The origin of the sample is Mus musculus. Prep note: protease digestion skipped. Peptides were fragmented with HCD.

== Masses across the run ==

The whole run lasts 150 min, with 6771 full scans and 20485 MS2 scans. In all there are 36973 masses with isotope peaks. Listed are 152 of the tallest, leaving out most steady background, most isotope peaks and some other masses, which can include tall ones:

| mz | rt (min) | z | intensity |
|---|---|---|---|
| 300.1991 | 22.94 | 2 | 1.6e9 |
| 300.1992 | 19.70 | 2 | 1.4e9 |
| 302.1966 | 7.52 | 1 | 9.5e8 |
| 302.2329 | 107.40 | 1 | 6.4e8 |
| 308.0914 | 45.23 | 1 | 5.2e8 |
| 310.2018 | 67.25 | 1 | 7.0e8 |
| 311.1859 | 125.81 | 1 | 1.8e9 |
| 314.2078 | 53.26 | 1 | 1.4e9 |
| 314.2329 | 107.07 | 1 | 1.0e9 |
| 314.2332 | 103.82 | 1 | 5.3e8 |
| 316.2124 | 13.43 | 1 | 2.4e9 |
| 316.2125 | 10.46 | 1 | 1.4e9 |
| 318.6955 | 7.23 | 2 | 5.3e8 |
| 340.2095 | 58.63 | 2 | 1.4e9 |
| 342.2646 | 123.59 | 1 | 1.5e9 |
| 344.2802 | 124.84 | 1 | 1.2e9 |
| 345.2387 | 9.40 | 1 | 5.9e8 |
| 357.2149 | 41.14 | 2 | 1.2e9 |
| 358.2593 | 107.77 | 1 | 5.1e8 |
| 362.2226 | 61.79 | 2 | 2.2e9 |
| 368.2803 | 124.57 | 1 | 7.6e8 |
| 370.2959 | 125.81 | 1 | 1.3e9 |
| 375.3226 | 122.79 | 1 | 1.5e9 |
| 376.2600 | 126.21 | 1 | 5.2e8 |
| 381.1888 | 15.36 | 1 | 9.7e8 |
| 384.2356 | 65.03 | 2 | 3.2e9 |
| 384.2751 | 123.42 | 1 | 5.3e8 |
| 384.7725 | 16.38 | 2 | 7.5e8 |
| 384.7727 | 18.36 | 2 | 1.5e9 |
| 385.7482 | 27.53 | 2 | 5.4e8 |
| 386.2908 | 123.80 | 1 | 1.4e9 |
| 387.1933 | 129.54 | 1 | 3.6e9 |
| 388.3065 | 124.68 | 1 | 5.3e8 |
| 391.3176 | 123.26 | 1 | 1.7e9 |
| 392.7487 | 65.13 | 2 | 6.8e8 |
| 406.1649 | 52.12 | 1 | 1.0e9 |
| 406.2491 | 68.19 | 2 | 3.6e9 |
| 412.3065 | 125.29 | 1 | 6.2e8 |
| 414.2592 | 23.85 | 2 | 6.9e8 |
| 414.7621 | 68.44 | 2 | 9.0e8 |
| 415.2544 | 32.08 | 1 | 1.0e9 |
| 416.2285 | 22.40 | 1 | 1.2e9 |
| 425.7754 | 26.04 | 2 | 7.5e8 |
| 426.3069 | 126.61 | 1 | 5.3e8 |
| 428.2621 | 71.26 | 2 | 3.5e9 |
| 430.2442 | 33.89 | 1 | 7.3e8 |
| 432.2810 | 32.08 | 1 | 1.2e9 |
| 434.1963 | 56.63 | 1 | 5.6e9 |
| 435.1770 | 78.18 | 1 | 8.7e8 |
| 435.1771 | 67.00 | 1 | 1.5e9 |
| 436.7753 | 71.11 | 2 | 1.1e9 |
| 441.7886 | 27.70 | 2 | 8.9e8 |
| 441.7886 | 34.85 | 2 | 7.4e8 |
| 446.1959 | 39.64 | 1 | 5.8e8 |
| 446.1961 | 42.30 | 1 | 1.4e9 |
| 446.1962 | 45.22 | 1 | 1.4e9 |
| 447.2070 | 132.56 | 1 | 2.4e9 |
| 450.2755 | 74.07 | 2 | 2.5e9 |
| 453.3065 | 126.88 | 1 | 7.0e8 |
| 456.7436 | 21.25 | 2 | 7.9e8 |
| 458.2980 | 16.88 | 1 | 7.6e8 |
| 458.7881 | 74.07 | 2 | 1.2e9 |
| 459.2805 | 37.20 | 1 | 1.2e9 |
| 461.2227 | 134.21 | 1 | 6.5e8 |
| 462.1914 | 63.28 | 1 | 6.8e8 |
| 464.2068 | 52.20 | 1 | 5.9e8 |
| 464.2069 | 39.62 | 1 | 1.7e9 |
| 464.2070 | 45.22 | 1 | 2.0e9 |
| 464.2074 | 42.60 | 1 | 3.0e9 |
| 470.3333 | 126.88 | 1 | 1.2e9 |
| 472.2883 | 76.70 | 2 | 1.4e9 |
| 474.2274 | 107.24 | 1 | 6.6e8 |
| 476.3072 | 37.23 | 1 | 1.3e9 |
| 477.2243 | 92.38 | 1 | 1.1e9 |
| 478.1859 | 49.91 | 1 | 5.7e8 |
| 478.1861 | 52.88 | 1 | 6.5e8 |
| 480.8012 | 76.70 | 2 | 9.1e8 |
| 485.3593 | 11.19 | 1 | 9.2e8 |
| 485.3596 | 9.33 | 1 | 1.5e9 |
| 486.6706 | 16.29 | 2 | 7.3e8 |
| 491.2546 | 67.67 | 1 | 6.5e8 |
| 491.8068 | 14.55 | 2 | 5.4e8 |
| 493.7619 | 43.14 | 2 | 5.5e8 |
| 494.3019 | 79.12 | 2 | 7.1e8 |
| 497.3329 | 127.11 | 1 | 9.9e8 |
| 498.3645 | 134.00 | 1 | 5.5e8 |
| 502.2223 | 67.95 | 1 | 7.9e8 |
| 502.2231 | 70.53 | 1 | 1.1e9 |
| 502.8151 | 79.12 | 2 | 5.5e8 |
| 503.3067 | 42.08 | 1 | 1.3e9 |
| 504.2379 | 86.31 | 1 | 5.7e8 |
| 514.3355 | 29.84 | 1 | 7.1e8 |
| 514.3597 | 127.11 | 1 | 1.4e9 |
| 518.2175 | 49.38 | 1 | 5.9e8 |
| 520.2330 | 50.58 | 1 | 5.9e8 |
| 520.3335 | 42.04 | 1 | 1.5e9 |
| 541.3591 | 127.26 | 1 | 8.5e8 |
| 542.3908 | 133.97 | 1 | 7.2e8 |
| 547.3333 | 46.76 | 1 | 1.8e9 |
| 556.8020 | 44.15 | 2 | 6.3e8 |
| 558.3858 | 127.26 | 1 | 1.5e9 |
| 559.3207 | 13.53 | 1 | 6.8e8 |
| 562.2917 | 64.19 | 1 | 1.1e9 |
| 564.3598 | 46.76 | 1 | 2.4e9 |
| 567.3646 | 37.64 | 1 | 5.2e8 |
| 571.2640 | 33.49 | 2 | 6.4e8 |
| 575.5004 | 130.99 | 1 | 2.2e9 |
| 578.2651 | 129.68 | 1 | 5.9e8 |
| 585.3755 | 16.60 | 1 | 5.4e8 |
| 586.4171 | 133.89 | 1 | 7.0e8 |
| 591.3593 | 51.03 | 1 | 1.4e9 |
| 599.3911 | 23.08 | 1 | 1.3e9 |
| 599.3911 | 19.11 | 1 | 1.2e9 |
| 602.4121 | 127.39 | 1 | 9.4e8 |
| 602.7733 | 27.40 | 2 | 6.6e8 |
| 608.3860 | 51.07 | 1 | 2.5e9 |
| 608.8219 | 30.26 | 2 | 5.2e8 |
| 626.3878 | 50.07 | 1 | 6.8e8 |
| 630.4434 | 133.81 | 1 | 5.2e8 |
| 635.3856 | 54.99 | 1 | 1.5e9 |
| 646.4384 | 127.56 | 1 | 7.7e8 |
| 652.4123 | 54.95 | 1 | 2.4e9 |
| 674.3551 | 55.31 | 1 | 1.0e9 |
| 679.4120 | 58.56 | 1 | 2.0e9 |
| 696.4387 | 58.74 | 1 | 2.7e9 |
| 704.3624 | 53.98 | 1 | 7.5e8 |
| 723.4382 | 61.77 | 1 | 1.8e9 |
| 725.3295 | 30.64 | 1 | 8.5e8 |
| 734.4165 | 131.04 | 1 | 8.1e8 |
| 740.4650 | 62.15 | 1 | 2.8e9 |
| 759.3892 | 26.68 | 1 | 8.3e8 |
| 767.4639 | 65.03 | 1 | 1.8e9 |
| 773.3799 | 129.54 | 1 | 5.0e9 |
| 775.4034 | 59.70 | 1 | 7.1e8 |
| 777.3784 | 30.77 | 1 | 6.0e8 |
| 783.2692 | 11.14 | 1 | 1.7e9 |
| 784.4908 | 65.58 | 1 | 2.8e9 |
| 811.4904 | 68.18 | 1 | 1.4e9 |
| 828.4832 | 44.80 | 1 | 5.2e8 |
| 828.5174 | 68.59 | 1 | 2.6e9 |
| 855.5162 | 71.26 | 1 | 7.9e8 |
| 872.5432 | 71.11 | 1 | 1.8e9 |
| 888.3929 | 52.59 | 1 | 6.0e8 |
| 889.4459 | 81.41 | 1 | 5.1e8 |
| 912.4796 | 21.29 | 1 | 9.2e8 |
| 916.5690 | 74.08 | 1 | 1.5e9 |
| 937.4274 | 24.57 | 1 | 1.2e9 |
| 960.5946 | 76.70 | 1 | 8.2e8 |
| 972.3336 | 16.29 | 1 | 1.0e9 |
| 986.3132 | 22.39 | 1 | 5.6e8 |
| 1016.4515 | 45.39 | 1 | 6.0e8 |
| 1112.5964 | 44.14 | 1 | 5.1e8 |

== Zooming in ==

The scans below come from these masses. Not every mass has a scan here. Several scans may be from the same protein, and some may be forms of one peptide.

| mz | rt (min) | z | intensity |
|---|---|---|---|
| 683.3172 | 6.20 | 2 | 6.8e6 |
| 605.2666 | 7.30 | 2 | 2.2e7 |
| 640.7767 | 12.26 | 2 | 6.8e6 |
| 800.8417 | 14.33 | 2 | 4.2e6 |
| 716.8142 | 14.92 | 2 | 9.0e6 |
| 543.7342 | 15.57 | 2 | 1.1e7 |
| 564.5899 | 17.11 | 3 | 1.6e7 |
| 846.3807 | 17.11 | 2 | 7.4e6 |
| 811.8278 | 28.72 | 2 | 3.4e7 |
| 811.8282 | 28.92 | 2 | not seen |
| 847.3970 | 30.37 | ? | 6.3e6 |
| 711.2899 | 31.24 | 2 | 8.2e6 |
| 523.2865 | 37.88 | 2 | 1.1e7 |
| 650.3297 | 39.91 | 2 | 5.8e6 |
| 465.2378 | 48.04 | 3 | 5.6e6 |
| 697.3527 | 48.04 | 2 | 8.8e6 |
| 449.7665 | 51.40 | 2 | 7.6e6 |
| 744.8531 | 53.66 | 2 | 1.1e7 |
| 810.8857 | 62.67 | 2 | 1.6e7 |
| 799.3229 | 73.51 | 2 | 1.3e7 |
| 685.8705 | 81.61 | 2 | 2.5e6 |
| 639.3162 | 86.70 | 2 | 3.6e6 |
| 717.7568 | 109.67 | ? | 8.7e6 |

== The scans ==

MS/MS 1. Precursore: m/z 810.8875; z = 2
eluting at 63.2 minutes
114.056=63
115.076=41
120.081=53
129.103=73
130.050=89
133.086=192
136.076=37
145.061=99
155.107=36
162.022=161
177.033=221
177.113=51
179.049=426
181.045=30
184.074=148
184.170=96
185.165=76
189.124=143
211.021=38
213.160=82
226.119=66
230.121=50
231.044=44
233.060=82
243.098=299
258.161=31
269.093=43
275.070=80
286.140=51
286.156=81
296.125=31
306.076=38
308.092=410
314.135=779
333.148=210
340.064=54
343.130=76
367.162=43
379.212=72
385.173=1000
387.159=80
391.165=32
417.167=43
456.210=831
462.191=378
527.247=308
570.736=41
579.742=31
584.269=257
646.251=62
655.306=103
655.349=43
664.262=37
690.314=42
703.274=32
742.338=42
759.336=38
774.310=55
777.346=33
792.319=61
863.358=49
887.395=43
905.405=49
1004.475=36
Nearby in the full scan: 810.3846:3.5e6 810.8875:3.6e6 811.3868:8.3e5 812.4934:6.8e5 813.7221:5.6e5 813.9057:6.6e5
Putative peptide: no confident match

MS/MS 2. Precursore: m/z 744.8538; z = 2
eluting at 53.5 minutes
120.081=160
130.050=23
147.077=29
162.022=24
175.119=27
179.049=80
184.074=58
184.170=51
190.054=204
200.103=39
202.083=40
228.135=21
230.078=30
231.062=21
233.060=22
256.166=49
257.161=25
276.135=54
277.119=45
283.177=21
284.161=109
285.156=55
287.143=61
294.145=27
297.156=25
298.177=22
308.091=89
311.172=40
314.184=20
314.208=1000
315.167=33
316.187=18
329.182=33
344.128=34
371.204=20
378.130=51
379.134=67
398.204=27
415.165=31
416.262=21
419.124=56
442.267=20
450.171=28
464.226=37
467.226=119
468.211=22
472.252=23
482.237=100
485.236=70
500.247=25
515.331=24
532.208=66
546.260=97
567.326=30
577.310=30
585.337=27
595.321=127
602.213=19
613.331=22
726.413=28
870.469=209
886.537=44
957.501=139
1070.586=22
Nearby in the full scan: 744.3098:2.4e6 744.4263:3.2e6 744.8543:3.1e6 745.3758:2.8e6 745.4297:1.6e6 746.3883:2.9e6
Putative peptide: (ac)-M(ox)DNLSPEEVQLR (0.99)
Fragment annotation:
120.081=160 ?
130.050=23 ?
147.077=29 ?
162.022=24 ?
175.119=27 y1
179.049=80 ?
184.074=58 ?
184.170=51 ?
190.054=204 b1
200.103=39 ?
202.083=40 ?
228.135=21 ?
230.078=30 ?
231.062=21 ?
233.060=22 ?
256.166=49 ?
257.161=25 ?
276.135=54 ?
277.119=45 ?
283.177=21 ?
284.161=109 ?
285.156=55 ?
287.143=61 ?
294.145=27 ?
297.156=25 ?
298.177=22 ?
308.091=89 ?
311.172=40 ?
314.184=20 ?
314.208=1000 ?
315.167=33 ?
316.187=18 ?
329.182=33 ?
344.128=34 ?
371.204=20 ?
378.130=51 ?
379.134=67 ?
398.204=27 ?
415.165=31 ?
416.262=21 y3
419.124=56 b3
442.267=20 ?
450.171=28 ?
464.226=37 ?
467.226=119 ?
468.211=22 b4-CH4SO
472.252=23 ?
482.237=100 ?
485.236=70 ?
500.247=25 ?
515.331=24 y4
532.208=66 b4
546.260=97 ?
567.326=30 ?
577.310=30 ?
585.337=27 ?
595.321=127 ?
602.213=19 b5-NH3
613.331=22 ?
726.413=28 ?
870.469=209 y7
886.537=44 ?
957.501=139 y8
1070.586=22 y9

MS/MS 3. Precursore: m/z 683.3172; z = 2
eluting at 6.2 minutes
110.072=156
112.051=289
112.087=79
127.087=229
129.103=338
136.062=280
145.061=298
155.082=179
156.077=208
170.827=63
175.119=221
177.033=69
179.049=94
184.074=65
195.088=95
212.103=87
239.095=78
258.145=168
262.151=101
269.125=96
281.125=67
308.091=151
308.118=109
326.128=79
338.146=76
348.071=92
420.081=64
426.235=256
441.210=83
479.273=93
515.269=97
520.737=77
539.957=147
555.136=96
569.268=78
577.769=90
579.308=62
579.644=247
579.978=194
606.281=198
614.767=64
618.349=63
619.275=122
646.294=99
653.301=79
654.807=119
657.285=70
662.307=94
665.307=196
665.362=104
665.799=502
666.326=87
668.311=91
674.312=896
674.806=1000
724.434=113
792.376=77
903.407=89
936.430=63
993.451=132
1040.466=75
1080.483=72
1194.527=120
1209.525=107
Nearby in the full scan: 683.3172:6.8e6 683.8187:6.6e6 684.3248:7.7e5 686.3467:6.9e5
Putative peptide: GPGGSGGSGGYGGRSR (0.90)
Fragment annotation:
110.072=156 ?
112.051=289 ?
112.087=79 immonium R-NH3
127.087=229 a2
129.103=338 ?
136.062=280 ?
145.061=298 ?
155.082=179 b2
156.077=208 ?
170.827=63 ?
175.119=221 y1
177.033=69 ?
179.049=94 ?
184.074=65 ?
195.088=95 ?
212.103=87 b3
239.095=78 ?
258.145=168 ?
262.151=101 y2
269.125=96 b4
281.125=67 ?
308.091=151 ?
308.118=109 ?
326.128=79 ?
338.146=76 b5-H2O
348.071=92 ?
420.081=64 ?
426.235=256 ?
441.210=83 ?
479.273=93 ?
515.269=97 y5-NH3
520.737=77 ?
539.957=147 ?
555.136=96 ?
569.268=78 ?
577.769=90 y13²⁺
579.308=62 ?
579.644=247 ?
579.978=194 ?
606.281=198 y14²⁺
614.767=64 ?
618.349=63 ?
619.275=122 ?
646.294=99 y15-NH3²⁺
653.301=79 ?
654.807=119 y15²⁺
657.285=70 ?
662.307=94 ?
665.307=196 ?
665.362=104 ?
665.799=502 ?
666.326=87 ?
668.311=91 ?
674.312=896 prec-H2O²⁺
674.806=1000 prec-NH3²⁺
724.434=113 ?
792.376=77 y8-NH3
903.407=89 ?
936.430=63 y10-NH3
993.451=132 y11-NH3
1040.466=75 ?
1080.483=72 y12-NH3
1194.527=120 y14-NH3
1209.525=107 ?

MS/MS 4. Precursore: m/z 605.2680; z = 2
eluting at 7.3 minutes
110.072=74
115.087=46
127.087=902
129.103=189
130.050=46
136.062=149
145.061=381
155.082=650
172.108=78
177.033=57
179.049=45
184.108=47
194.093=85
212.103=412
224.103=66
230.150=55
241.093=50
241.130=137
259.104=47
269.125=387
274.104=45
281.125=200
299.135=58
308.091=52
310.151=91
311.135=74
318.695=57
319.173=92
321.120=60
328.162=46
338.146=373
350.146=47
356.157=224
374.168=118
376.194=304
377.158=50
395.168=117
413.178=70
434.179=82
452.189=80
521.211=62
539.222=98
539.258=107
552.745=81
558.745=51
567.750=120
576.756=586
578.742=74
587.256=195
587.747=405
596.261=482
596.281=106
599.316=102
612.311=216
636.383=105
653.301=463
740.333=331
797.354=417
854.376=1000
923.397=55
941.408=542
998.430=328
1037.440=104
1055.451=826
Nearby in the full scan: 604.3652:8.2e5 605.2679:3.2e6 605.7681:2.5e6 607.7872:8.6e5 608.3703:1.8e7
Compared with scan 3, the neutral mass is about 156.10 Da lighter. Shared peaks include scan 3's b2, b3 and b4. Shifted by that mass, divided by the ion's charge: scan 3's y15²⁺ to 576.756 (y14²⁺ here).
Putative peptide: GPGGSGGSGGYGGRS (0.99)
Fragment annotation:
110.072=74 ?
115.087=46 ?
127.087=902 a2
129.103=189 ?
130.050=46 ?
136.062=149 ?
145.061=381 int GS
155.082=650 b2
172.108=78 ?
177.033=57 ?
179.049=45 ?
184.108=47 a3
194.093=85 b3-H2O
212.103=412 b3
224.103=66 ?
230.150=55 ?
241.093=50 ?
241.130=137 a4
259.104=47 int GGSG
269.125=387 b4
274.104=45 ?
281.125=200 ?
299.135=58 int PGGS
308.091=52 ?
310.151=91 ?
311.135=74 ?
318.695=57 ?
319.173=92 y3
321.120=60 ?
328.162=46 a5
338.146=373 b5-H2O
350.146=47 ?
356.157=224 b5
374.168=118 ?
376.194=304 y4
377.158=50 ?
395.168=117 b6-H2O
413.178=70 b6
434.179=82 ?
452.189=80 b7-H2O
521.211=62 ?
539.222=98 b8-H2O
539.258=107 y5
552.745=81 b14²⁺
558.745=51 ?
567.750=120 y14-H2O²⁺
576.756=586 y14²⁺
578.742=74 ?
587.256=195 ?
587.747=405 ?
596.261=482 prec-H2O²⁺
596.281=106 y6
599.316=102 ?
612.311=216 ?
636.383=105 ?
653.301=463 y7
740.333=331 y8
797.354=417 y9
854.376=1000 y10
923.397=55 y11-H2O
941.408=542 y11
998.430=328 y12
1037.440=104 y13-H2O
1055.451=826 y13

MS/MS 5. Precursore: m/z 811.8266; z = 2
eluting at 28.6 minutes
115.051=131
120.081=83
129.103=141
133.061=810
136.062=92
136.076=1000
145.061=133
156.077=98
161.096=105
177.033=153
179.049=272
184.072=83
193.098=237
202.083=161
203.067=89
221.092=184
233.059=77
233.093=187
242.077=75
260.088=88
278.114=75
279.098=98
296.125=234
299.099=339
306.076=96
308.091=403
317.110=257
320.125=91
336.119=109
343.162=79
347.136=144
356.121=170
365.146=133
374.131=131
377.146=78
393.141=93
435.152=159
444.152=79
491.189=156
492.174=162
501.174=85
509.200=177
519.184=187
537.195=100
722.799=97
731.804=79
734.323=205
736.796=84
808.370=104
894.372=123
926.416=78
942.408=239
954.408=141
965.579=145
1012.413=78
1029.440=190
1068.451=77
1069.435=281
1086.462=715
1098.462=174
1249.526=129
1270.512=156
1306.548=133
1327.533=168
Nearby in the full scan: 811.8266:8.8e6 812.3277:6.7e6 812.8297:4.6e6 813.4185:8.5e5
Putative peptide: GGSDGYGSGRGFGDGYN (0.99)
Fragment annotation:
115.051=131 b2
120.081=83 immonium F
129.103=141 ?
133.061=810 y1
136.062=92 ?
136.076=1000 immonium Y
145.061=133 int GS
156.077=98 ?
161.096=105 ?
177.033=153 ?
179.049=272 ?
184.072=83 b3-H2O
193.098=237 int GY-CO
202.083=161 b3
203.067=89 int SD
221.092=184 int GY
233.059=77 ?
233.093=187 ?
242.077=75 int GSD-H2O
260.088=88 int GSD
278.114=75 y2-H2O
279.098=98 y2-NH3
296.125=234 y2
299.099=339 b4-H2O
306.076=96 ?
308.091=403 ?
317.110=257 b4
320.125=91 int FGD
336.119=109 y3-NH3
343.162=79 ?
347.136=144 ?
356.121=170 b5-H2O
365.146=133 int GYGS
374.131=131 b5
377.146=78 int GFGD
393.141=93 int DGYG
435.152=159 ?
444.152=79 ?
491.189=156 ?
492.174=162 ?
501.174=85 ?
509.200=177 a6
519.184=187 b6-H2O
537.195=100 b6
722.799=97 ?
731.804=79 ?
734.323=205 ?
736.796=84 b16-H2O²⁺
808.370=104 ?
894.372=123 b10
926.416=78 ?
942.408=239 y9
954.408=141 ?
965.579=145 ?
1012.413=78 y10-NH3
1029.440=190 y10
1068.451=77 y11-H2O
1069.435=281 y11-NH3
1086.462=715 y11
1098.462=174 b12
1249.526=129 y12
1270.512=156 b14
1306.548=133 y13
1327.533=168 b15

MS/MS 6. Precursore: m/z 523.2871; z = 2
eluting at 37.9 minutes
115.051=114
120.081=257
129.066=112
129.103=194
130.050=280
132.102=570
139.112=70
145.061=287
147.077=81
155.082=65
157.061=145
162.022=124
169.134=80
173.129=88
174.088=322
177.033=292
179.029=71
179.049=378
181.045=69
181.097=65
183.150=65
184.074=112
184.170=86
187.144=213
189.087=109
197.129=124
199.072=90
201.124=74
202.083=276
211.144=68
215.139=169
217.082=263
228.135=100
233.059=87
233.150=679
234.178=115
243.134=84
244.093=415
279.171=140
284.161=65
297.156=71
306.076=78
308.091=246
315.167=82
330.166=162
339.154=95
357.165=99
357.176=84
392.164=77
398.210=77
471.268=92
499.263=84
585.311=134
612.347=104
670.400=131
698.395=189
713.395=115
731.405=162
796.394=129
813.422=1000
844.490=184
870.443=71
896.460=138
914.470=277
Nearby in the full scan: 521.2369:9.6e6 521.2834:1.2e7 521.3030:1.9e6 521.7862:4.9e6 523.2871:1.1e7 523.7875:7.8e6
Putative peptide: NSIRNLDTI (0.99)
Fragment annotation:
115.051=114 ?
120.081=257 ?
129.066=112 ?
129.103=194 ?
130.050=280 ?
132.102=570 y1
139.112=70 ?
145.061=287 ?
147.077=81 ?
155.082=65 ?
157.061=145 ?
162.022=124 ?
169.134=80 ?
173.129=88 int SI-CO
174.088=322 a2
177.033=292 ?
179.029=71 ?
179.049=378 ?
181.045=69 ?
181.097=65 ?
183.150=65 ?
184.074=112 b2-H2O
184.170=86 ?
187.144=213 ?
189.087=109 int DT-CO
197.129=124 ?
199.072=90 int DT-H2O
201.124=74 int SI
202.083=276 b2
211.144=68 ?
215.139=169 y2-H2O
217.082=263 int DT
228.135=100 int NL
233.059=87 ?
233.150=679 y2
234.178=115 ?
243.134=84 ?
244.093=415 ?
279.171=140 ?
284.161=65 ?
297.156=71 b3-H2O
306.076=78 ?
308.091=246 ?
315.167=82 b3
330.166=162 y3-H2O
339.154=95 ?
357.165=99 ?
357.176=84 ?
392.164=77 ?
398.210=77 b7-H2O²⁺
471.268=92 b4
499.263=84 int RNLD
585.311=134 b5
612.347=104 ?
670.400=131 a6
698.395=189 b6
713.395=115 y6-H2O
731.405=162 y6
796.394=129 b7-NH3
813.422=1000 b7
844.490=184 y7
870.443=71 ?
896.460=138 b8-H2O
914.470=277 b8

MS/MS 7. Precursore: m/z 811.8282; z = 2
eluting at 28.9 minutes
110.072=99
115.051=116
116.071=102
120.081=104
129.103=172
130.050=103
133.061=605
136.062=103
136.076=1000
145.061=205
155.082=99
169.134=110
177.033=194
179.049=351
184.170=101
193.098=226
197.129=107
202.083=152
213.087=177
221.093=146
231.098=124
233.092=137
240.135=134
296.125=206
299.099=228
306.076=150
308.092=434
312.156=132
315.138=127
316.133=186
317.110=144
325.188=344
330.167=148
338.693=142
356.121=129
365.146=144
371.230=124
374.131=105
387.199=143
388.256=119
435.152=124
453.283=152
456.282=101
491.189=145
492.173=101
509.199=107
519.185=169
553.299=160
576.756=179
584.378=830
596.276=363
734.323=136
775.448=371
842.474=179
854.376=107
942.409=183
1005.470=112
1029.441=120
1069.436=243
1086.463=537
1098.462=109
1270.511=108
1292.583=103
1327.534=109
Same precursor as scan 5 and at about the same time. Shared peaks include that scan's b12, b14, b15, y1, y2, y9, y10 and y11.
Putative peptide: GGSDGYGSGRGFGDGYN (0.99)
Fragment annotation:
110.072=99 ?
115.051=116 b2
116.071=102 ?
120.081=104 immonium F
129.103=172 ?
130.050=103 ?
133.061=605 y1
136.062=103 ?
136.076=1000 immonium Y
145.061=205 ?
155.082=99 ?
169.134=110 ?
177.033=194 ?
179.049=351 ?
184.170=101 ?
193.098=226 ?
197.129=107 ?
202.083=152 b3
213.087=177 ?
221.093=146 ?
231.098=124 ?
233.092=137 ?
240.135=134 ?
296.125=206 y2
299.099=228 b4-H2O
306.076=150 ?
308.092=434 ?
312.156=132 ?
315.138=127 ?
316.133=186 ?
317.110=144 b4
325.188=344 ?
330.167=148 ?
338.693=142 ?
356.121=129 b5-H2O
365.146=144 int GYGS
371.230=124 ?
374.131=105 b5
387.199=143 ?
388.256=119 ?
435.152=124 ?
453.283=152 ?
456.282=101 ?
491.189=145 ?
492.173=101 ?
509.199=107 ?
519.185=169 b6-H2O
553.299=160 ?
576.756=179 ?
584.378=830 ?
596.276=363 ?
734.323=136 ?
775.448=371 ?
842.474=179 ?
854.376=107 ?
942.409=183 y9
1005.470=112 ?
1029.441=120 y10
1069.436=243 y11-NH3
1086.463=537 y11
1098.462=109 b12
1270.511=108 b14
1292.583=103 ?
1327.534=109 b15

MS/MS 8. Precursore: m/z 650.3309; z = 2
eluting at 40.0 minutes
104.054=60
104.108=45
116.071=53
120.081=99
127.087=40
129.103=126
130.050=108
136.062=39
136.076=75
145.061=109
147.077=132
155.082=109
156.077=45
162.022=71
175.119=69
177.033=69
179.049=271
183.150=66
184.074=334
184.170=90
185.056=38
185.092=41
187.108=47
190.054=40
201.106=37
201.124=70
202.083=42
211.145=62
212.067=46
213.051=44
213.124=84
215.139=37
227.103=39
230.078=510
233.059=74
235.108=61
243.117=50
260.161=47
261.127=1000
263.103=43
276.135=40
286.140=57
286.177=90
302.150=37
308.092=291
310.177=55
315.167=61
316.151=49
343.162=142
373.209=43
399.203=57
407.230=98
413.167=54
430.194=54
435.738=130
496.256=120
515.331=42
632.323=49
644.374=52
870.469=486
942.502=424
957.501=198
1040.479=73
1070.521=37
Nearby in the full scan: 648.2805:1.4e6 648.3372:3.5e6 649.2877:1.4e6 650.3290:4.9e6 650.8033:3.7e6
Against scan 2, this peptide measures about 189.05 Da lighter. Recurring here: that scan's y1, y4, y7 and y8. Shifted by that mass: that scan's b3 to 230.078 (b2 here), b4 to 343.162 (b3 here).
Putative peptide: DNLSPEEVQLR (0.99)
Fragment annotation:
104.054=60 ?
104.108=45 ?
116.071=53 ?
120.081=99 ?
127.087=40 ?
129.103=126 ?
130.050=108 ?
136.062=39 ?
136.076=75 ?
145.061=109 ?
147.077=132 ?
155.082=109 ?
156.077=45 ?
162.022=71 ?
175.119=69 y1
177.033=69 ?
179.049=271 ?
183.150=66 ?
184.074=334 ?
184.170=90 ?
185.056=38 ?
185.092=41 ?
187.108=47 ?
190.054=40 ?
201.106=37 ?
201.124=70 ?
202.083=42 a2
211.145=62 ?
212.067=46 b2-H2O
213.051=44 b2-NH3
213.124=84 ?
215.139=37 ?
227.103=39 ?
230.078=510 b2
233.059=74 ?
235.108=61 ?
243.117=50 ?
260.161=47 ?
261.127=1000 ?
263.103=43 ?
276.135=40 ?
286.140=57 ?
286.177=90 ?
302.150=37 ?
308.092=291 ?
310.177=55 ?
315.167=61 a3
316.151=49 ?
343.162=142 b3
373.209=43 ?
399.203=57 ?
407.230=98 ?
413.167=54 b4-NH3
430.194=54 b4
435.738=130 y7²⁺
496.256=120 ?
515.331=42 y4
632.323=49 ?
644.374=52 y5
870.469=486 y7
942.502=424 ?
957.501=198 y8
1040.479=73 ?
1070.521=37 ?

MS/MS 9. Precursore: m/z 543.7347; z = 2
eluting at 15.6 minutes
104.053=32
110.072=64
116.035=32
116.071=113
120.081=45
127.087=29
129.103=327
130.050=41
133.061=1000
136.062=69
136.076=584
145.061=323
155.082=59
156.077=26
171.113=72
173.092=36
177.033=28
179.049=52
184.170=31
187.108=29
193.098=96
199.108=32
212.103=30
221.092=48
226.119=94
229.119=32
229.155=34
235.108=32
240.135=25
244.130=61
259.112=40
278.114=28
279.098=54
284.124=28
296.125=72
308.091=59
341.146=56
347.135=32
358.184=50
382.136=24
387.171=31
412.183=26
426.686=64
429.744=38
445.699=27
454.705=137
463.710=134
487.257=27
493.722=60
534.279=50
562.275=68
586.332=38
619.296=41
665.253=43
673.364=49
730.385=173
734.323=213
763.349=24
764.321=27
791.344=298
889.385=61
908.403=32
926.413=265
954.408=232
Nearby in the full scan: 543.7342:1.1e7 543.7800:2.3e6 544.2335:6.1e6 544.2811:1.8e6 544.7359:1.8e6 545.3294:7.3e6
Against scan 5, the neutral mass is about 536.18 Da lighter. Shared peaks include scan 5's y1 and y2. Moved by the same mass: that scan's b10 to 358.184 (b4 here), b12 to 562.275 (b6 here), b14 to 734.323 (b8 here), b15 to 791.344 (b9 here).
Putative peptide: GSGRGFGDGYN (0.99)
Fragment annotation:
104.053=32 ?
110.072=64 ?
116.035=32 y1-NH3
116.071=113 ?
120.081=45 immonium F
127.087=29 ?
129.103=327 ?
130.050=41 ?
133.061=1000 y1
136.062=69 ?
136.076=584 immonium Y
145.061=323 b2
155.082=59 ?
156.077=26 ?
171.113=72 ?
173.092=36 ?
177.033=28 ?
179.049=52 ?
184.170=31 ?
187.108=29 ?
193.098=96 int GY-CO
199.108=32 ?
212.103=30 ?
221.092=48 int GY
226.119=94 ?
229.119=32 ?
229.155=34 ?
235.108=32 ?
240.135=25 ?
244.130=61 ?
259.112=40 ?
278.114=28 y2-H2O
279.098=54 y2-NH3
284.124=28 ?
296.125=72 y2
308.091=59 ?
341.146=56 ?
347.135=32 ?
358.184=50 b4
382.136=24 ?
387.171=31 b9-H2O²⁺
412.183=26 ?
426.686=64 ?
429.744=38 ?
445.699=27 ?
454.705=137 ?
463.710=134 ?
487.257=27 ?
493.722=60 ?
534.279=50 a6
562.275=68 b6
586.332=38 ?
619.296=41 b7
665.253=43 ?
673.364=49 ?
730.385=173 ?
734.323=213 b8
763.349=24 a9
764.321=27 ?
791.344=298 b9
889.385=61 ?
908.403=32 ?
926.413=265 a10
954.408=232 b10

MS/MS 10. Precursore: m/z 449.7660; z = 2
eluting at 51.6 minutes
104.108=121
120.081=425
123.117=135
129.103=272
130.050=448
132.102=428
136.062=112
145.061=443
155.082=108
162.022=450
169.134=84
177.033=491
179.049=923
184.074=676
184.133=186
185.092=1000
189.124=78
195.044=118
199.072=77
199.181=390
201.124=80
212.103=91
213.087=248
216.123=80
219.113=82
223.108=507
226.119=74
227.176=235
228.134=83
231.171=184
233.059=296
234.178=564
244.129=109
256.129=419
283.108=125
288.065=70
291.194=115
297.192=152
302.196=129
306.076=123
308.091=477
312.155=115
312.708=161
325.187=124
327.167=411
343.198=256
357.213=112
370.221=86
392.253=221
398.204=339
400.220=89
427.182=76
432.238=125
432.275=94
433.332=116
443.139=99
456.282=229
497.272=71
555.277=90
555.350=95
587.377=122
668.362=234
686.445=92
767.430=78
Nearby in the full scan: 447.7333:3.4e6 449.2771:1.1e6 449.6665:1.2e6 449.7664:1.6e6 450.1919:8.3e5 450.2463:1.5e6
Putative peptide: DPVDKIVL (0.99)
Fragment annotation:
104.108=121 ?
120.081=425 ?
123.117=135 ?
129.103=272 ?
130.050=448 ?
132.102=428 y1
136.062=112 ?
145.061=443 ?
155.082=108 ?
162.022=450 ?
169.134=84 ?
177.033=491 ?
179.049=923 ?
184.074=676 ?
184.133=186 ?
185.092=1000 a2
189.124=78 ?
195.044=118 ?
199.072=77 ?
199.181=390 ?
201.124=80 ?
212.103=91 ?
213.087=248 b2
216.123=80 ?
219.113=82 ?
223.108=507 ?
226.119=74 ?
227.176=235 ?
228.134=83 ?
231.171=184 y2
233.059=296 ?
234.178=564 ?
244.129=109 ?
256.129=419 ?
283.108=125 ?
288.065=70 ?
291.194=115 ?
297.192=152 ?
302.196=129 ?
306.076=123 ?
308.091=477 ?
312.155=115 b3
312.708=161 ?
325.187=124 ?
327.167=411 ?
343.198=256 ?
357.213=112 ?
370.221=86 ?
392.253=221 y7²⁺
398.204=339 ?
400.220=89 ?
427.182=76 b4
432.238=125 ?
432.275=94 ?
433.332=116 ?
443.139=99 ?
456.282=229 ?
497.272=71 ?
555.277=90 b5
555.350=95 ?
587.377=122 y5
668.362=234 b6
686.445=92 y6
767.430=78 b7

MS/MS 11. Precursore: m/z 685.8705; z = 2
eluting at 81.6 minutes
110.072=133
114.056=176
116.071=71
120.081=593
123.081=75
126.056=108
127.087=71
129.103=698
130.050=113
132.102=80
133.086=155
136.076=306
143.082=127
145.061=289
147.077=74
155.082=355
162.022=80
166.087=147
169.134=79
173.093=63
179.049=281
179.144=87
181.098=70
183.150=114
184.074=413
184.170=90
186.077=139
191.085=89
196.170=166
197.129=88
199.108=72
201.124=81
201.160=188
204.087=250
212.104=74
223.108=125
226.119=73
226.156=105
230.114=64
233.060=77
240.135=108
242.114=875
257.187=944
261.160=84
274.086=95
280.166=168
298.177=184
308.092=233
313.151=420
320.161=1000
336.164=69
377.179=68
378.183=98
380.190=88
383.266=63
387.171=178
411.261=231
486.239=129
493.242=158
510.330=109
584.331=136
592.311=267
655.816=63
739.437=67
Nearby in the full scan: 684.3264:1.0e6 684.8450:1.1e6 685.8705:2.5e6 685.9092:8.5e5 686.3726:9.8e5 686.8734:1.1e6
Putative peptide: (ac)-AQAPTVIVTQPGF (0.99)
Fragment annotation:
110.072=133 ?
114.056=176 b1
116.071=71 ?
120.081=593 immonium F
123.081=75 ?
126.056=108 ?
127.087=71 ?
129.103=698 ?
130.050=113 ?
132.102=80 ?
133.086=155 ?
136.076=306 ?
143.082=127 ?
145.061=289 ?
147.077=74 ?
155.082=355 ?
162.022=80 ?
166.087=147 y1
169.134=79 ?
173.093=63 ?
179.049=281 ?
179.144=87 ?
181.098=70 ?
183.150=114 ?
184.074=413 ?
184.170=90 ?
186.077=139 ?
191.085=89 ?
196.170=166 ?
197.129=88 ?
199.108=72 ?
201.124=81 ?
201.160=188 ?
204.087=250 ?
212.104=74 ?
223.108=125 y2
226.119=73 ?
226.156=105 ?
230.114=64 ?
233.060=77 ?
240.135=108 ?
242.114=875 b2
257.187=944 ?
261.160=84 ?
274.086=95 ?
280.166=168 int PTV-H2O
298.177=184 int PTV
308.092=233 ?
313.151=420 b3
320.161=1000 y3
336.164=69 ?
377.179=68 ?
378.183=98 ?
380.190=88 ?
383.266=63 ?
387.171=178 ?
411.261=231 int PTVI
486.239=129 ?
493.242=158 b5-H2O
510.330=109 int PTVIV
584.331=136 ?
592.311=267 b6-H2O
655.816=63 ?
739.437=67 ?

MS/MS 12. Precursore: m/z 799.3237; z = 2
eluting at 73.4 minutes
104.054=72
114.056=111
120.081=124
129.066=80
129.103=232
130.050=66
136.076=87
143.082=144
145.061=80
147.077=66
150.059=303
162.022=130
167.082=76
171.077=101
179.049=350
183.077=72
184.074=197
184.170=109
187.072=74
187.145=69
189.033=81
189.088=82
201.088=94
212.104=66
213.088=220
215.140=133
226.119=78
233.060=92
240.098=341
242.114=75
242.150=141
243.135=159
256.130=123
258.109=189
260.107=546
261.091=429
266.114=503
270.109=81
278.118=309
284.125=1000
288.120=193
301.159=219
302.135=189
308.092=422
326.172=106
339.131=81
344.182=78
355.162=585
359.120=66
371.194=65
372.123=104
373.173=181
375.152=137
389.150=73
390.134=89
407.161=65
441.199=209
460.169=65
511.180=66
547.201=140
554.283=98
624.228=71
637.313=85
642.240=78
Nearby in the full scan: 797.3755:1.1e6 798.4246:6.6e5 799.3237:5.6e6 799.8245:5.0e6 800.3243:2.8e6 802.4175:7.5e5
Putative peptide: (ac)-ASTADGDMGETLEQM (0.99)
Fragment annotation:
104.054=72 immonium M
114.056=111 b1
120.081=124 ?
129.066=80 ?
129.103=232 ?
130.050=66 ?
136.076=87 ?
143.082=144 ?
145.061=80 ?
147.077=66 ?
150.059=303 y1
162.022=130 ?
167.082=76 ?
171.077=101 ?
179.049=350 ?
183.077=72 b2-H2O
184.074=197 ?
184.170=109 ?
187.072=74 ?
187.145=69 ?
189.033=81 ?
189.088=82 ?
201.088=94 b2
212.104=66 ?
213.088=220 ?
215.140=133 ?
226.119=78 ?
233.060=92 ?
240.098=341 ?
242.114=75 ?
242.150=141 ?
243.135=159 ?
256.130=123 ?
258.109=189 ?
260.107=546 y2-H2O
261.091=429 y2-NH3
266.114=503 ?
270.109=81 int TAD-H2O
278.118=309 y2
284.125=1000 b3-H2O
288.120=193 int TAD
301.159=219 ?
302.135=189 b3
308.092=422 ?
326.172=106 int ETL-H2O
339.131=81 ?
344.182=78 int ETL
355.162=585 b4-H2O
359.120=66 int ADGD
371.194=65 int LEQ
372.123=104 ?
373.173=181 b4
375.152=137 int STAD
389.150=73 y3-H2O
390.134=89 y3-NH3
407.161=65 y3
441.199=209 ?
460.169=65 ?
511.180=66 ?
547.201=140 ?
554.283=98 ?
624.228=71 ?
637.313=85 ?
642.240=78 b7-H2O

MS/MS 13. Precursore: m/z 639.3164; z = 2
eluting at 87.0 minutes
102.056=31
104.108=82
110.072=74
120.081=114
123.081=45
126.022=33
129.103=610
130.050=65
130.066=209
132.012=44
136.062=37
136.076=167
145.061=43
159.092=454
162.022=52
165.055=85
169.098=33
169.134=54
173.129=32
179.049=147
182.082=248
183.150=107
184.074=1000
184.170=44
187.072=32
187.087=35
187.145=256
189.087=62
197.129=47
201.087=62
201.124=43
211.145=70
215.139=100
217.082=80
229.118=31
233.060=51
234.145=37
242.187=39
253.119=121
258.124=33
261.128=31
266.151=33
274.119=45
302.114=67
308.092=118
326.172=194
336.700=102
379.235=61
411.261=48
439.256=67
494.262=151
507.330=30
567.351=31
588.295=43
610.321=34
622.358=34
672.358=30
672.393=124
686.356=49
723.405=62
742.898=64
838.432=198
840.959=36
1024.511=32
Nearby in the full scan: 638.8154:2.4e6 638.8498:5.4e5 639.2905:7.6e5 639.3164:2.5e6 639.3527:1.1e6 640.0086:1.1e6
Putative peptide: no confident match

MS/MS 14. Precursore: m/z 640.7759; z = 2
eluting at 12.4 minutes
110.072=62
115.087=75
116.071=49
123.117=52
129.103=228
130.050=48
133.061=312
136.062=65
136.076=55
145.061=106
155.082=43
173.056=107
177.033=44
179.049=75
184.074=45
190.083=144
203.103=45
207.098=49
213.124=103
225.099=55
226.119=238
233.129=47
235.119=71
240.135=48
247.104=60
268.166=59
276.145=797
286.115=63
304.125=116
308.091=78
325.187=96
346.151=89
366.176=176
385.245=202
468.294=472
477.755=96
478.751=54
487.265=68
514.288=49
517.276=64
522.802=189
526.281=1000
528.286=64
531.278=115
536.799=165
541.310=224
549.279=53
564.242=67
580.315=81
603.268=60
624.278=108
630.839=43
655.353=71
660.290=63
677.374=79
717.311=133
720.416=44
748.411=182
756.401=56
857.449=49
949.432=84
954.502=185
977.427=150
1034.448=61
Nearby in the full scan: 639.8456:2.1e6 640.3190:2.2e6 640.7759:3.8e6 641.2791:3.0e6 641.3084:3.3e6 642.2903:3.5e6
Putative peptide: GGSRNMGGPYGGGN (0.99)
Fragment annotation:
110.072=62 ?
115.087=75 ?
116.071=49 ?
123.117=52 ?
129.103=228 ?
130.050=48 ?
133.061=312 y1
136.062=65 ?
136.076=55 immonium Y
145.061=106 ?
155.082=43 ?
173.056=107 y2-NH3
177.033=44 ?
179.049=75 ?
184.074=45 b3-H2O
190.083=144 y2
203.103=45 ?
207.098=49 ?
213.124=103 ?
225.099=55 ?
226.119=238 ?
233.129=47 ?
235.119=71 ?
240.135=48 ?
247.104=60 y3
268.166=59 ?
276.145=797 ?
286.115=63 y4-H2O
304.125=116 y4
308.091=78 ?
325.187=96 ?
346.151=89 ?
366.176=176 ?
385.245=202 ?
468.294=472 ?
477.755=96 ?
478.751=54 ?
487.265=68 ?
514.288=49 ?
517.276=64 ?
522.802=189 ?
526.281=1000 ?
528.286=64 ?
531.278=115 ?
536.799=165 ?
541.310=224 ?
549.279=53 ?
564.242=67 y6
580.315=81 ?
603.268=60 b6
624.278=108 ?
630.839=43 ?
655.353=71 ?
660.290=63 b7
677.374=79 ?
717.311=133 b8
720.416=44 ?
748.411=182 ?
756.401=56 ?
857.449=49 ?
949.432=84 a10
954.502=185 ?
977.427=150 b10
1034.448=61 b11
Looks chimeric with: DDPPTTNPPTAR [z=2] - 541.310 = y5, 655.353 = y6, 756.401 = y7, 857.449 = y8, 954.502 = y9

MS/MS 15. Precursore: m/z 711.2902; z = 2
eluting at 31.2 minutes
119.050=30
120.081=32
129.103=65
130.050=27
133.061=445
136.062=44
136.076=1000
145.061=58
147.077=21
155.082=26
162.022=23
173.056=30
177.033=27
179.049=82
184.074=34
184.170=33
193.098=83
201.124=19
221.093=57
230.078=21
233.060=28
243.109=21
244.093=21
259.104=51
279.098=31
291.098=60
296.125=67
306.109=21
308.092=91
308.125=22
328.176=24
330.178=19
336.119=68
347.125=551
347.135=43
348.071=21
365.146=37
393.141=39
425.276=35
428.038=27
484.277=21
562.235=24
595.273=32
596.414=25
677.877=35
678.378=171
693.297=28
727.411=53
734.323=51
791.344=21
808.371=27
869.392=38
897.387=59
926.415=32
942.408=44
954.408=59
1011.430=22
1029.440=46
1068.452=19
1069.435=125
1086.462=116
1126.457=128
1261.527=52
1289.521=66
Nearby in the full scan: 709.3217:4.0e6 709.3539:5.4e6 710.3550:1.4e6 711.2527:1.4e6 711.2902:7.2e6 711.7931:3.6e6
Compared with scan 5, the neutral mass is about 201.07 Da lighter. Recurring here: scan 5's y1, y2, y9, y10 and y11. Shifted by that mass: that scan's b5 to 173.056 (b2 here), b6 to 336.119 (b3 here), b10 to 693.297 (b7 here), b12 to 897.387 (b9 here), b14 to 1069.435 (b11 here).
Putative peptide: DGYGSGRGFGDGYN (0.99)
Fragment annotation:
119.050=30 ?
120.081=32 immonium F
129.103=65 ?
130.050=27 ?
133.061=445 y1
136.062=44 ?
136.076=1000 immonium Y
145.061=58 a2
147.077=21 ?
155.082=26 ?
162.022=23 ?
173.056=30 b2
177.033=27 ?
179.049=82 ?
184.074=34 ?
184.170=33 ?
193.098=83 int GY-CO
201.124=19 ?
221.093=57 int GY
230.078=21 int GDG
233.060=28 ?
243.109=21 ?
244.093=21 ?
259.104=51 ?
279.098=31 y2-NH3
291.098=60 ?
296.125=67 y2
306.109=21 ?
308.092=91 ?
308.125=22 a3
328.176=24 ?
330.178=19 ?
336.119=68 b3
347.125=551 ?
347.135=43 ?
348.071=21 ?
365.146=37 a4
393.141=39 b4
425.276=35 ?
428.038=27 ?
484.277=21 ?
562.235=24 ?
595.273=32 ?
596.414=25 ?
677.877=35 ?
678.378=171 ?
693.297=28 b7
727.411=53 ?
734.323=51 ?
791.344=21 ?
808.371=27 ?
869.392=38 a9
897.387=59 b9
926.415=32 a10
942.408=44 y9
954.408=59 b10
1011.430=22 y10-H2O
1029.440=46 y10
1068.452=19 y11-H2O
1069.435=125 b11
1086.462=116 y11
1126.457=128 b12
1261.527=52 a13
1289.521=66 b13

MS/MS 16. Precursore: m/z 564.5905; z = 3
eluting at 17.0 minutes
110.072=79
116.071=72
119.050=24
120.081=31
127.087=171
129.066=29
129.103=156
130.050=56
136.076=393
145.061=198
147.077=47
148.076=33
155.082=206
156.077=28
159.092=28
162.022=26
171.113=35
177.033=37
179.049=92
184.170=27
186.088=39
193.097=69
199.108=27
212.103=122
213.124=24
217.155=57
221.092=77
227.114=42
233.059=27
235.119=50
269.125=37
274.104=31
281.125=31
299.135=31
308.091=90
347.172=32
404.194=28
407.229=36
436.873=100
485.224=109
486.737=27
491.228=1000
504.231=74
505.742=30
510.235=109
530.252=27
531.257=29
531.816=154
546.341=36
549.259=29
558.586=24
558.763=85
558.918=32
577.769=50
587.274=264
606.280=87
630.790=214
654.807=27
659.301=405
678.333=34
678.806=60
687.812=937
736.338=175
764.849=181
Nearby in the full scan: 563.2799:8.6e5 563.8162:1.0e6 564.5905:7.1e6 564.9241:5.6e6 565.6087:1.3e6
Putative peptide: YGPGGSGGSGGYGGRSRY (0.99)
Fragment annotation:
110.072=79 ?
116.071=72 ?
119.050=24 ?
120.081=31 ?
127.087=171 int GP-CO
129.066=29 ?
129.103=156 ?
130.050=56 ?
136.076=393 immonium Y
145.061=198 int GS
147.077=47 ?
148.076=33 ?
155.082=206 int GP
156.077=28 ?
159.092=28 ?
162.022=26 ?
171.113=35 ?
177.033=37 ?
179.049=92 ?
184.170=27 ?
186.088=39 ?
193.097=69 a2
199.108=27 ?
212.103=122 int GPG
213.124=24 ?
217.155=57 ?
221.092=77 b2
227.114=42 ?
233.059=27 ?
235.119=50 ?
269.125=37 int GPGG
274.104=31 ?
281.125=31 ?
299.135=31 int PGGS
308.091=90 ?
347.172=32 ?
404.194=28 ?
407.229=36 ?
436.873=100 ?
485.224=109 ?
486.737=27 y9²⁺
491.228=1000 y16³⁺
504.231=74 ?
505.742=30 ?
510.235=109 y17³⁺
530.252=27 y10²⁺
531.257=29 ?
531.816=154 ?
546.341=36 ?
549.259=29 ?
558.586=24 prec-H2O³⁺
558.763=85 y11²⁺
558.918=32 prec-NH3³⁺
577.769=50 ?
587.274=264 y12²⁺
606.280=87 ?
630.790=214 y13²⁺
654.807=27 ?
659.301=405 y14²⁺
678.333=34 y6-NH3
678.806=60 y15-H2O²⁺
687.812=937 y15²⁺
736.338=175 y16²⁺
764.849=181 y17²⁺

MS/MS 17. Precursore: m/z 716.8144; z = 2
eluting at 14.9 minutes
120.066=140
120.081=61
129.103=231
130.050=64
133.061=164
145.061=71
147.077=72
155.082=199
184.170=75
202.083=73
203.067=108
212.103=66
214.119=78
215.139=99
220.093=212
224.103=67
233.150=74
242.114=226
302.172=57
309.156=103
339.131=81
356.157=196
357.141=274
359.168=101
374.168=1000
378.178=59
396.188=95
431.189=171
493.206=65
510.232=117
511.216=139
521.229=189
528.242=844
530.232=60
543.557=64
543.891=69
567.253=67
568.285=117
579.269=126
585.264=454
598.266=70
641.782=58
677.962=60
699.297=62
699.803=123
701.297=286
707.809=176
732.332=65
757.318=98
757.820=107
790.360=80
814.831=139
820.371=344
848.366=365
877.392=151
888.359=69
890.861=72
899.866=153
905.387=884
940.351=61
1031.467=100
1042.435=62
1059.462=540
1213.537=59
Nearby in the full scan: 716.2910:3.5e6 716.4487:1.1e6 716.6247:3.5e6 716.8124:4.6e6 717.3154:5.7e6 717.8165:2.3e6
Putative peptide: DSRGGGGNFGPGPGSN (0.99)
Fragment annotation:
120.066=140 ?
120.081=61 immonium F
129.103=231 ?
130.050=64 ?
133.061=164 y1
145.061=71 int GS
147.077=72 ?
155.082=199 int GP
184.170=75 ?
202.083=73 y2-H2O
203.067=108 b2
212.103=66 int GPG
214.119=78 ?
215.139=99 ?
220.093=212 y2
224.103=67 int PGS-H2O
233.150=74 ?
242.114=226 int PGS
302.172=57 ?
309.156=103 int GPGP
339.131=81 ?
356.157=196 y4-H2O
357.141=274 y4-NH3
359.168=101 b3
374.168=1000 y4
378.178=59 ?
396.188=95 int PGPGS
431.189=171 y5
493.206=65 b11-NH3²⁺
510.232=117 y6-H2O
511.216=139 y6-NH3
521.229=189 b12-H2O²⁺
528.242=844 y6
530.232=60 b6
543.557=64 ?
543.891=69 ?
567.253=67 y7-H2O
568.285=117 ?
579.269=126 ?
585.264=454 y7
598.266=70 b14-H2O²⁺
641.782=58 b15-H2O²⁺
677.962=60 ?
699.297=62 ?
699.803=123 ?
701.297=286 b8
707.809=176 prec-H2O²⁺
732.332=65 y8
757.318=98 ?
757.820=107 ?
790.360=80 ?
814.831=139 ?
820.371=344 a9
848.366=365 b9
877.392=151 a10
888.359=69 b10-NH3
890.861=72 ?
899.866=153 ?
905.387=884 b10
940.351=61 ?
1031.467=100 a12
1042.435=62 b12-NH3
1059.462=540 b12
1213.537=59 b14

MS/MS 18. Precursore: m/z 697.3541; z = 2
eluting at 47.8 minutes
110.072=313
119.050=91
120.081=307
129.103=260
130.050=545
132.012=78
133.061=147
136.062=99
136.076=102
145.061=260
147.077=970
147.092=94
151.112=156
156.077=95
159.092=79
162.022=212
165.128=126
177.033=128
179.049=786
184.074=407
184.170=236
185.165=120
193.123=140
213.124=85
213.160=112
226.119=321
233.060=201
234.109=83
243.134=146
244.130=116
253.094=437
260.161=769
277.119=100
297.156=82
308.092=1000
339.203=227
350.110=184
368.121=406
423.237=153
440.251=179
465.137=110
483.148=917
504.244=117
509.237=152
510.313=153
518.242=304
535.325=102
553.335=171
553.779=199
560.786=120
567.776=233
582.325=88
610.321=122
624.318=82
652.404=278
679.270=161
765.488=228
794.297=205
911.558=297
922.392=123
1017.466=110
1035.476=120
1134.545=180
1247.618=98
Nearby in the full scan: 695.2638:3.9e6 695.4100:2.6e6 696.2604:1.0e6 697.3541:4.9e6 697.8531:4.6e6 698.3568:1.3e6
Putative peptide: DDHDPVDKIVLQ (0.99)
Fragment annotation:
110.072=313 immonium H
119.050=91 ?
120.081=307 ?
129.103=260 ?
130.050=545 y1-NH3
132.012=78 ?
133.061=147 ?
136.062=99 ?
136.076=102 ?
145.061=260 ?
147.077=970 y1
147.092=94 ?
151.112=156 ?
156.077=95 ?
159.092=79 ?
162.022=212 ?
165.128=126 ?
177.033=128 ?
179.049=786 ?
184.074=407 ?
184.170=236 ?
185.165=120 int IV-CO
193.123=140 ?
213.124=85 ?
213.160=112 int IV
226.119=321 ?
233.060=201 ?
234.109=83 ?
243.134=146 y2-NH3
244.130=116 int DK
253.094=437 int DH
260.161=769 y2
277.119=100 ?
297.156=82 ?
308.092=1000 ?
339.203=227 ?
350.110=184 b3-H2O
368.121=406 b3
423.237=153 ?
440.251=179 int PVDK
465.137=110 b4-H2O
483.148=917 b4
504.244=117 ?
509.237=152 b9-H2O²⁺
510.313=153 ?
518.242=304 b9²⁺
535.325=102 ?
553.335=171 int PVDKI
553.779=199 ?
560.786=120 ?
567.776=233 b10²⁺
582.325=88 y10²⁺
610.321=122 ?
624.318=82 b11²⁺
652.404=278 int PVDKIV
679.270=161 b6
765.488=228 ?
794.297=205 b7
911.558=297 y8
922.392=123 b8
1017.466=110 b9-H2O
1035.476=120 b9
1134.545=180 b10
1247.618=98 ?

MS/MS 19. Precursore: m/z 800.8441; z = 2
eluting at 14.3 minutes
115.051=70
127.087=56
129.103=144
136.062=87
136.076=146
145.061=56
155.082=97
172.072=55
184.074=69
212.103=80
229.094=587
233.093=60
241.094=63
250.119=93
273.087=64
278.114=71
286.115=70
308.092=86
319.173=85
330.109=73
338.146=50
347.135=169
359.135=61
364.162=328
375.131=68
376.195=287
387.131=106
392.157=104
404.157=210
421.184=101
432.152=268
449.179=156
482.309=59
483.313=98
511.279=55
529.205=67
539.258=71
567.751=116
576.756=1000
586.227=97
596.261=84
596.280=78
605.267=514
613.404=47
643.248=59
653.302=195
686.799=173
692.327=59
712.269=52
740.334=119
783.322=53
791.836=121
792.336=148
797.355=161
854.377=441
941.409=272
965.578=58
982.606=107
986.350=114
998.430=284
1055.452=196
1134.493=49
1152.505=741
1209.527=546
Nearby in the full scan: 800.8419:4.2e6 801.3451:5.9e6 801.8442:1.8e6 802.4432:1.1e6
Against scan 4, the neutral mass is about 391.15 Da heavier. Recurring here: scan 4's y7, y8, y9, y10, y11, y12, y13 and y14²⁺.
Putative peptide: GGNYGPGGSGGSGGYGGRS (0.99)
Fragment annotation:
115.051=70 b2
127.087=56 int GP-CO
129.103=144 ?
136.062=87 ?
136.076=146 immonium Y
145.061=56 int GS
155.082=97 int GP
172.072=55 int GN
184.074=69 ?
212.103=80 int GPG
229.094=587 b3
233.093=60 ?
241.094=63 ?
250.119=93 int NY-CO
273.087=64 ?
278.114=71 int NY
286.115=70 ?
308.092=86 ?
319.173=85 y3
330.109=73 ?
338.146=50 ?
347.135=169 ?
359.135=61 ?
364.162=328 a4
375.131=68 b4-NH3
376.195=287 y4
387.131=106 ?
392.157=104 b4
404.157=210 ?
421.184=101 a5
432.152=268 b5-NH3
449.179=156 b5
482.309=59 ?
483.313=98 ?
511.279=55 ?
529.205=67 b6-NH3
539.258=71 y5
567.751=116 y14-H2O²⁺
576.756=1000 y14²⁺
586.227=97 b7-NH3
596.261=84 y15-H2O²⁺
596.280=78 y6
605.267=514 y15²⁺
613.404=47 ?
643.248=59 b8-NH3
653.302=195 y7
686.799=173 y16²⁺
692.327=59 ?
712.269=52 ?
740.334=119 y8
783.322=53 ?
791.836=121 prec-H2O²⁺
792.336=148 prec-NH3²⁺
797.355=161 y9
854.377=441 y10
941.409=272 y11
965.578=58 ?
982.606=107 ?
986.350=114 ?
998.430=284 y12
1055.452=196 y13
1134.493=49 y14-H2O
1152.505=741 y14
1209.527=546 y15

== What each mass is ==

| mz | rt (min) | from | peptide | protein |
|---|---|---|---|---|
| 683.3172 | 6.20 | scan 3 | GPGGSGGSGGYGGRSR | Hnrnpa2b1 |
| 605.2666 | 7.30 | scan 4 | GPGGSGGSGGYGGRS | Hnrnpa2b1 |
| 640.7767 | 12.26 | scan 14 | GGSRNMGGPYGGGN | Hnrnpa2b1 |
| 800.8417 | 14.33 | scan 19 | GGNYGPGGSGGSGGYGGRS | Hnrnpa2b1 |
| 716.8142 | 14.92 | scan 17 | DSRGGGGNFGPGPGSN | Hnrnpa2b1 |
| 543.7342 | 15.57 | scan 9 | GSGRGFGDGYN | Hnrnpa2b1 |
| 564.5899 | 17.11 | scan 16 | YGPGGSGGSGGYGGRSRY | Hnrnpa2b1 |
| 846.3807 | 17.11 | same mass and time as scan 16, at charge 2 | YGPGGSGGSGGYGGRSRY | Hnrnpa2b1 |
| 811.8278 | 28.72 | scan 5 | GGSDGYGSGRGFGDGYN | Hnrnpa2b1 |
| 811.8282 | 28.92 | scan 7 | GGSDGYGSGRGFGDGYN | Hnrnpa2b1 |
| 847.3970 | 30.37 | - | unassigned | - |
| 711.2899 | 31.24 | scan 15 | DGYGSGRGFGDGYN | Hnrnpa2b1 |
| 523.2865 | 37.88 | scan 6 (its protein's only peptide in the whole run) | NSIRNLDTI | Atxn10 (rests on one peptide) |
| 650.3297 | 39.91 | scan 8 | DNLSPEEVQLR | Snap23 |
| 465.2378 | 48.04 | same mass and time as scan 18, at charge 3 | DDHDPVDKIVLQ | Hnrnpa2b1 |
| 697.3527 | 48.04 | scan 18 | DDHDPVDKIVLQ | Hnrnpa2b1 |
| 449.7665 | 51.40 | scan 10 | DPVDKIVL | Hnrnpa2b1 |
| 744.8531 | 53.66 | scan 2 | (ac)-M(ox)DNLSPEEVQLR | Snap23 |
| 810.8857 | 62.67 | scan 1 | unassigned | - |
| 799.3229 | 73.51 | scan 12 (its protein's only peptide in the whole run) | (ac)-ASTADGDMGETLEQM | Lpcat3 (rests on one peptide) |
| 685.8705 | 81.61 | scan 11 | (ac)-AQAPTVIVTQPGF | Plac8 |
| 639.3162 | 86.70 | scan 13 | unassigned | - |
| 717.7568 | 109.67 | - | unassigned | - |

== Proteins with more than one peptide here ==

- Scans 2 and 8: 2 peptides of Synaptosomal-associated protein 23 (Snap23, O09044). These scans cover residues 1-12 of its 210 residues.
- Scans 3, 4, 5, 7, 9, 10, 14, 15, 16, 17, 18 and 19: 11 peptides of Heterogeneous nuclear ribonucleoproteins A2/B1 (Hnrnpa2b1, O88569). These scans cover residues 161-172, 211-226, 229-245 and 322-353 of its 353 residues.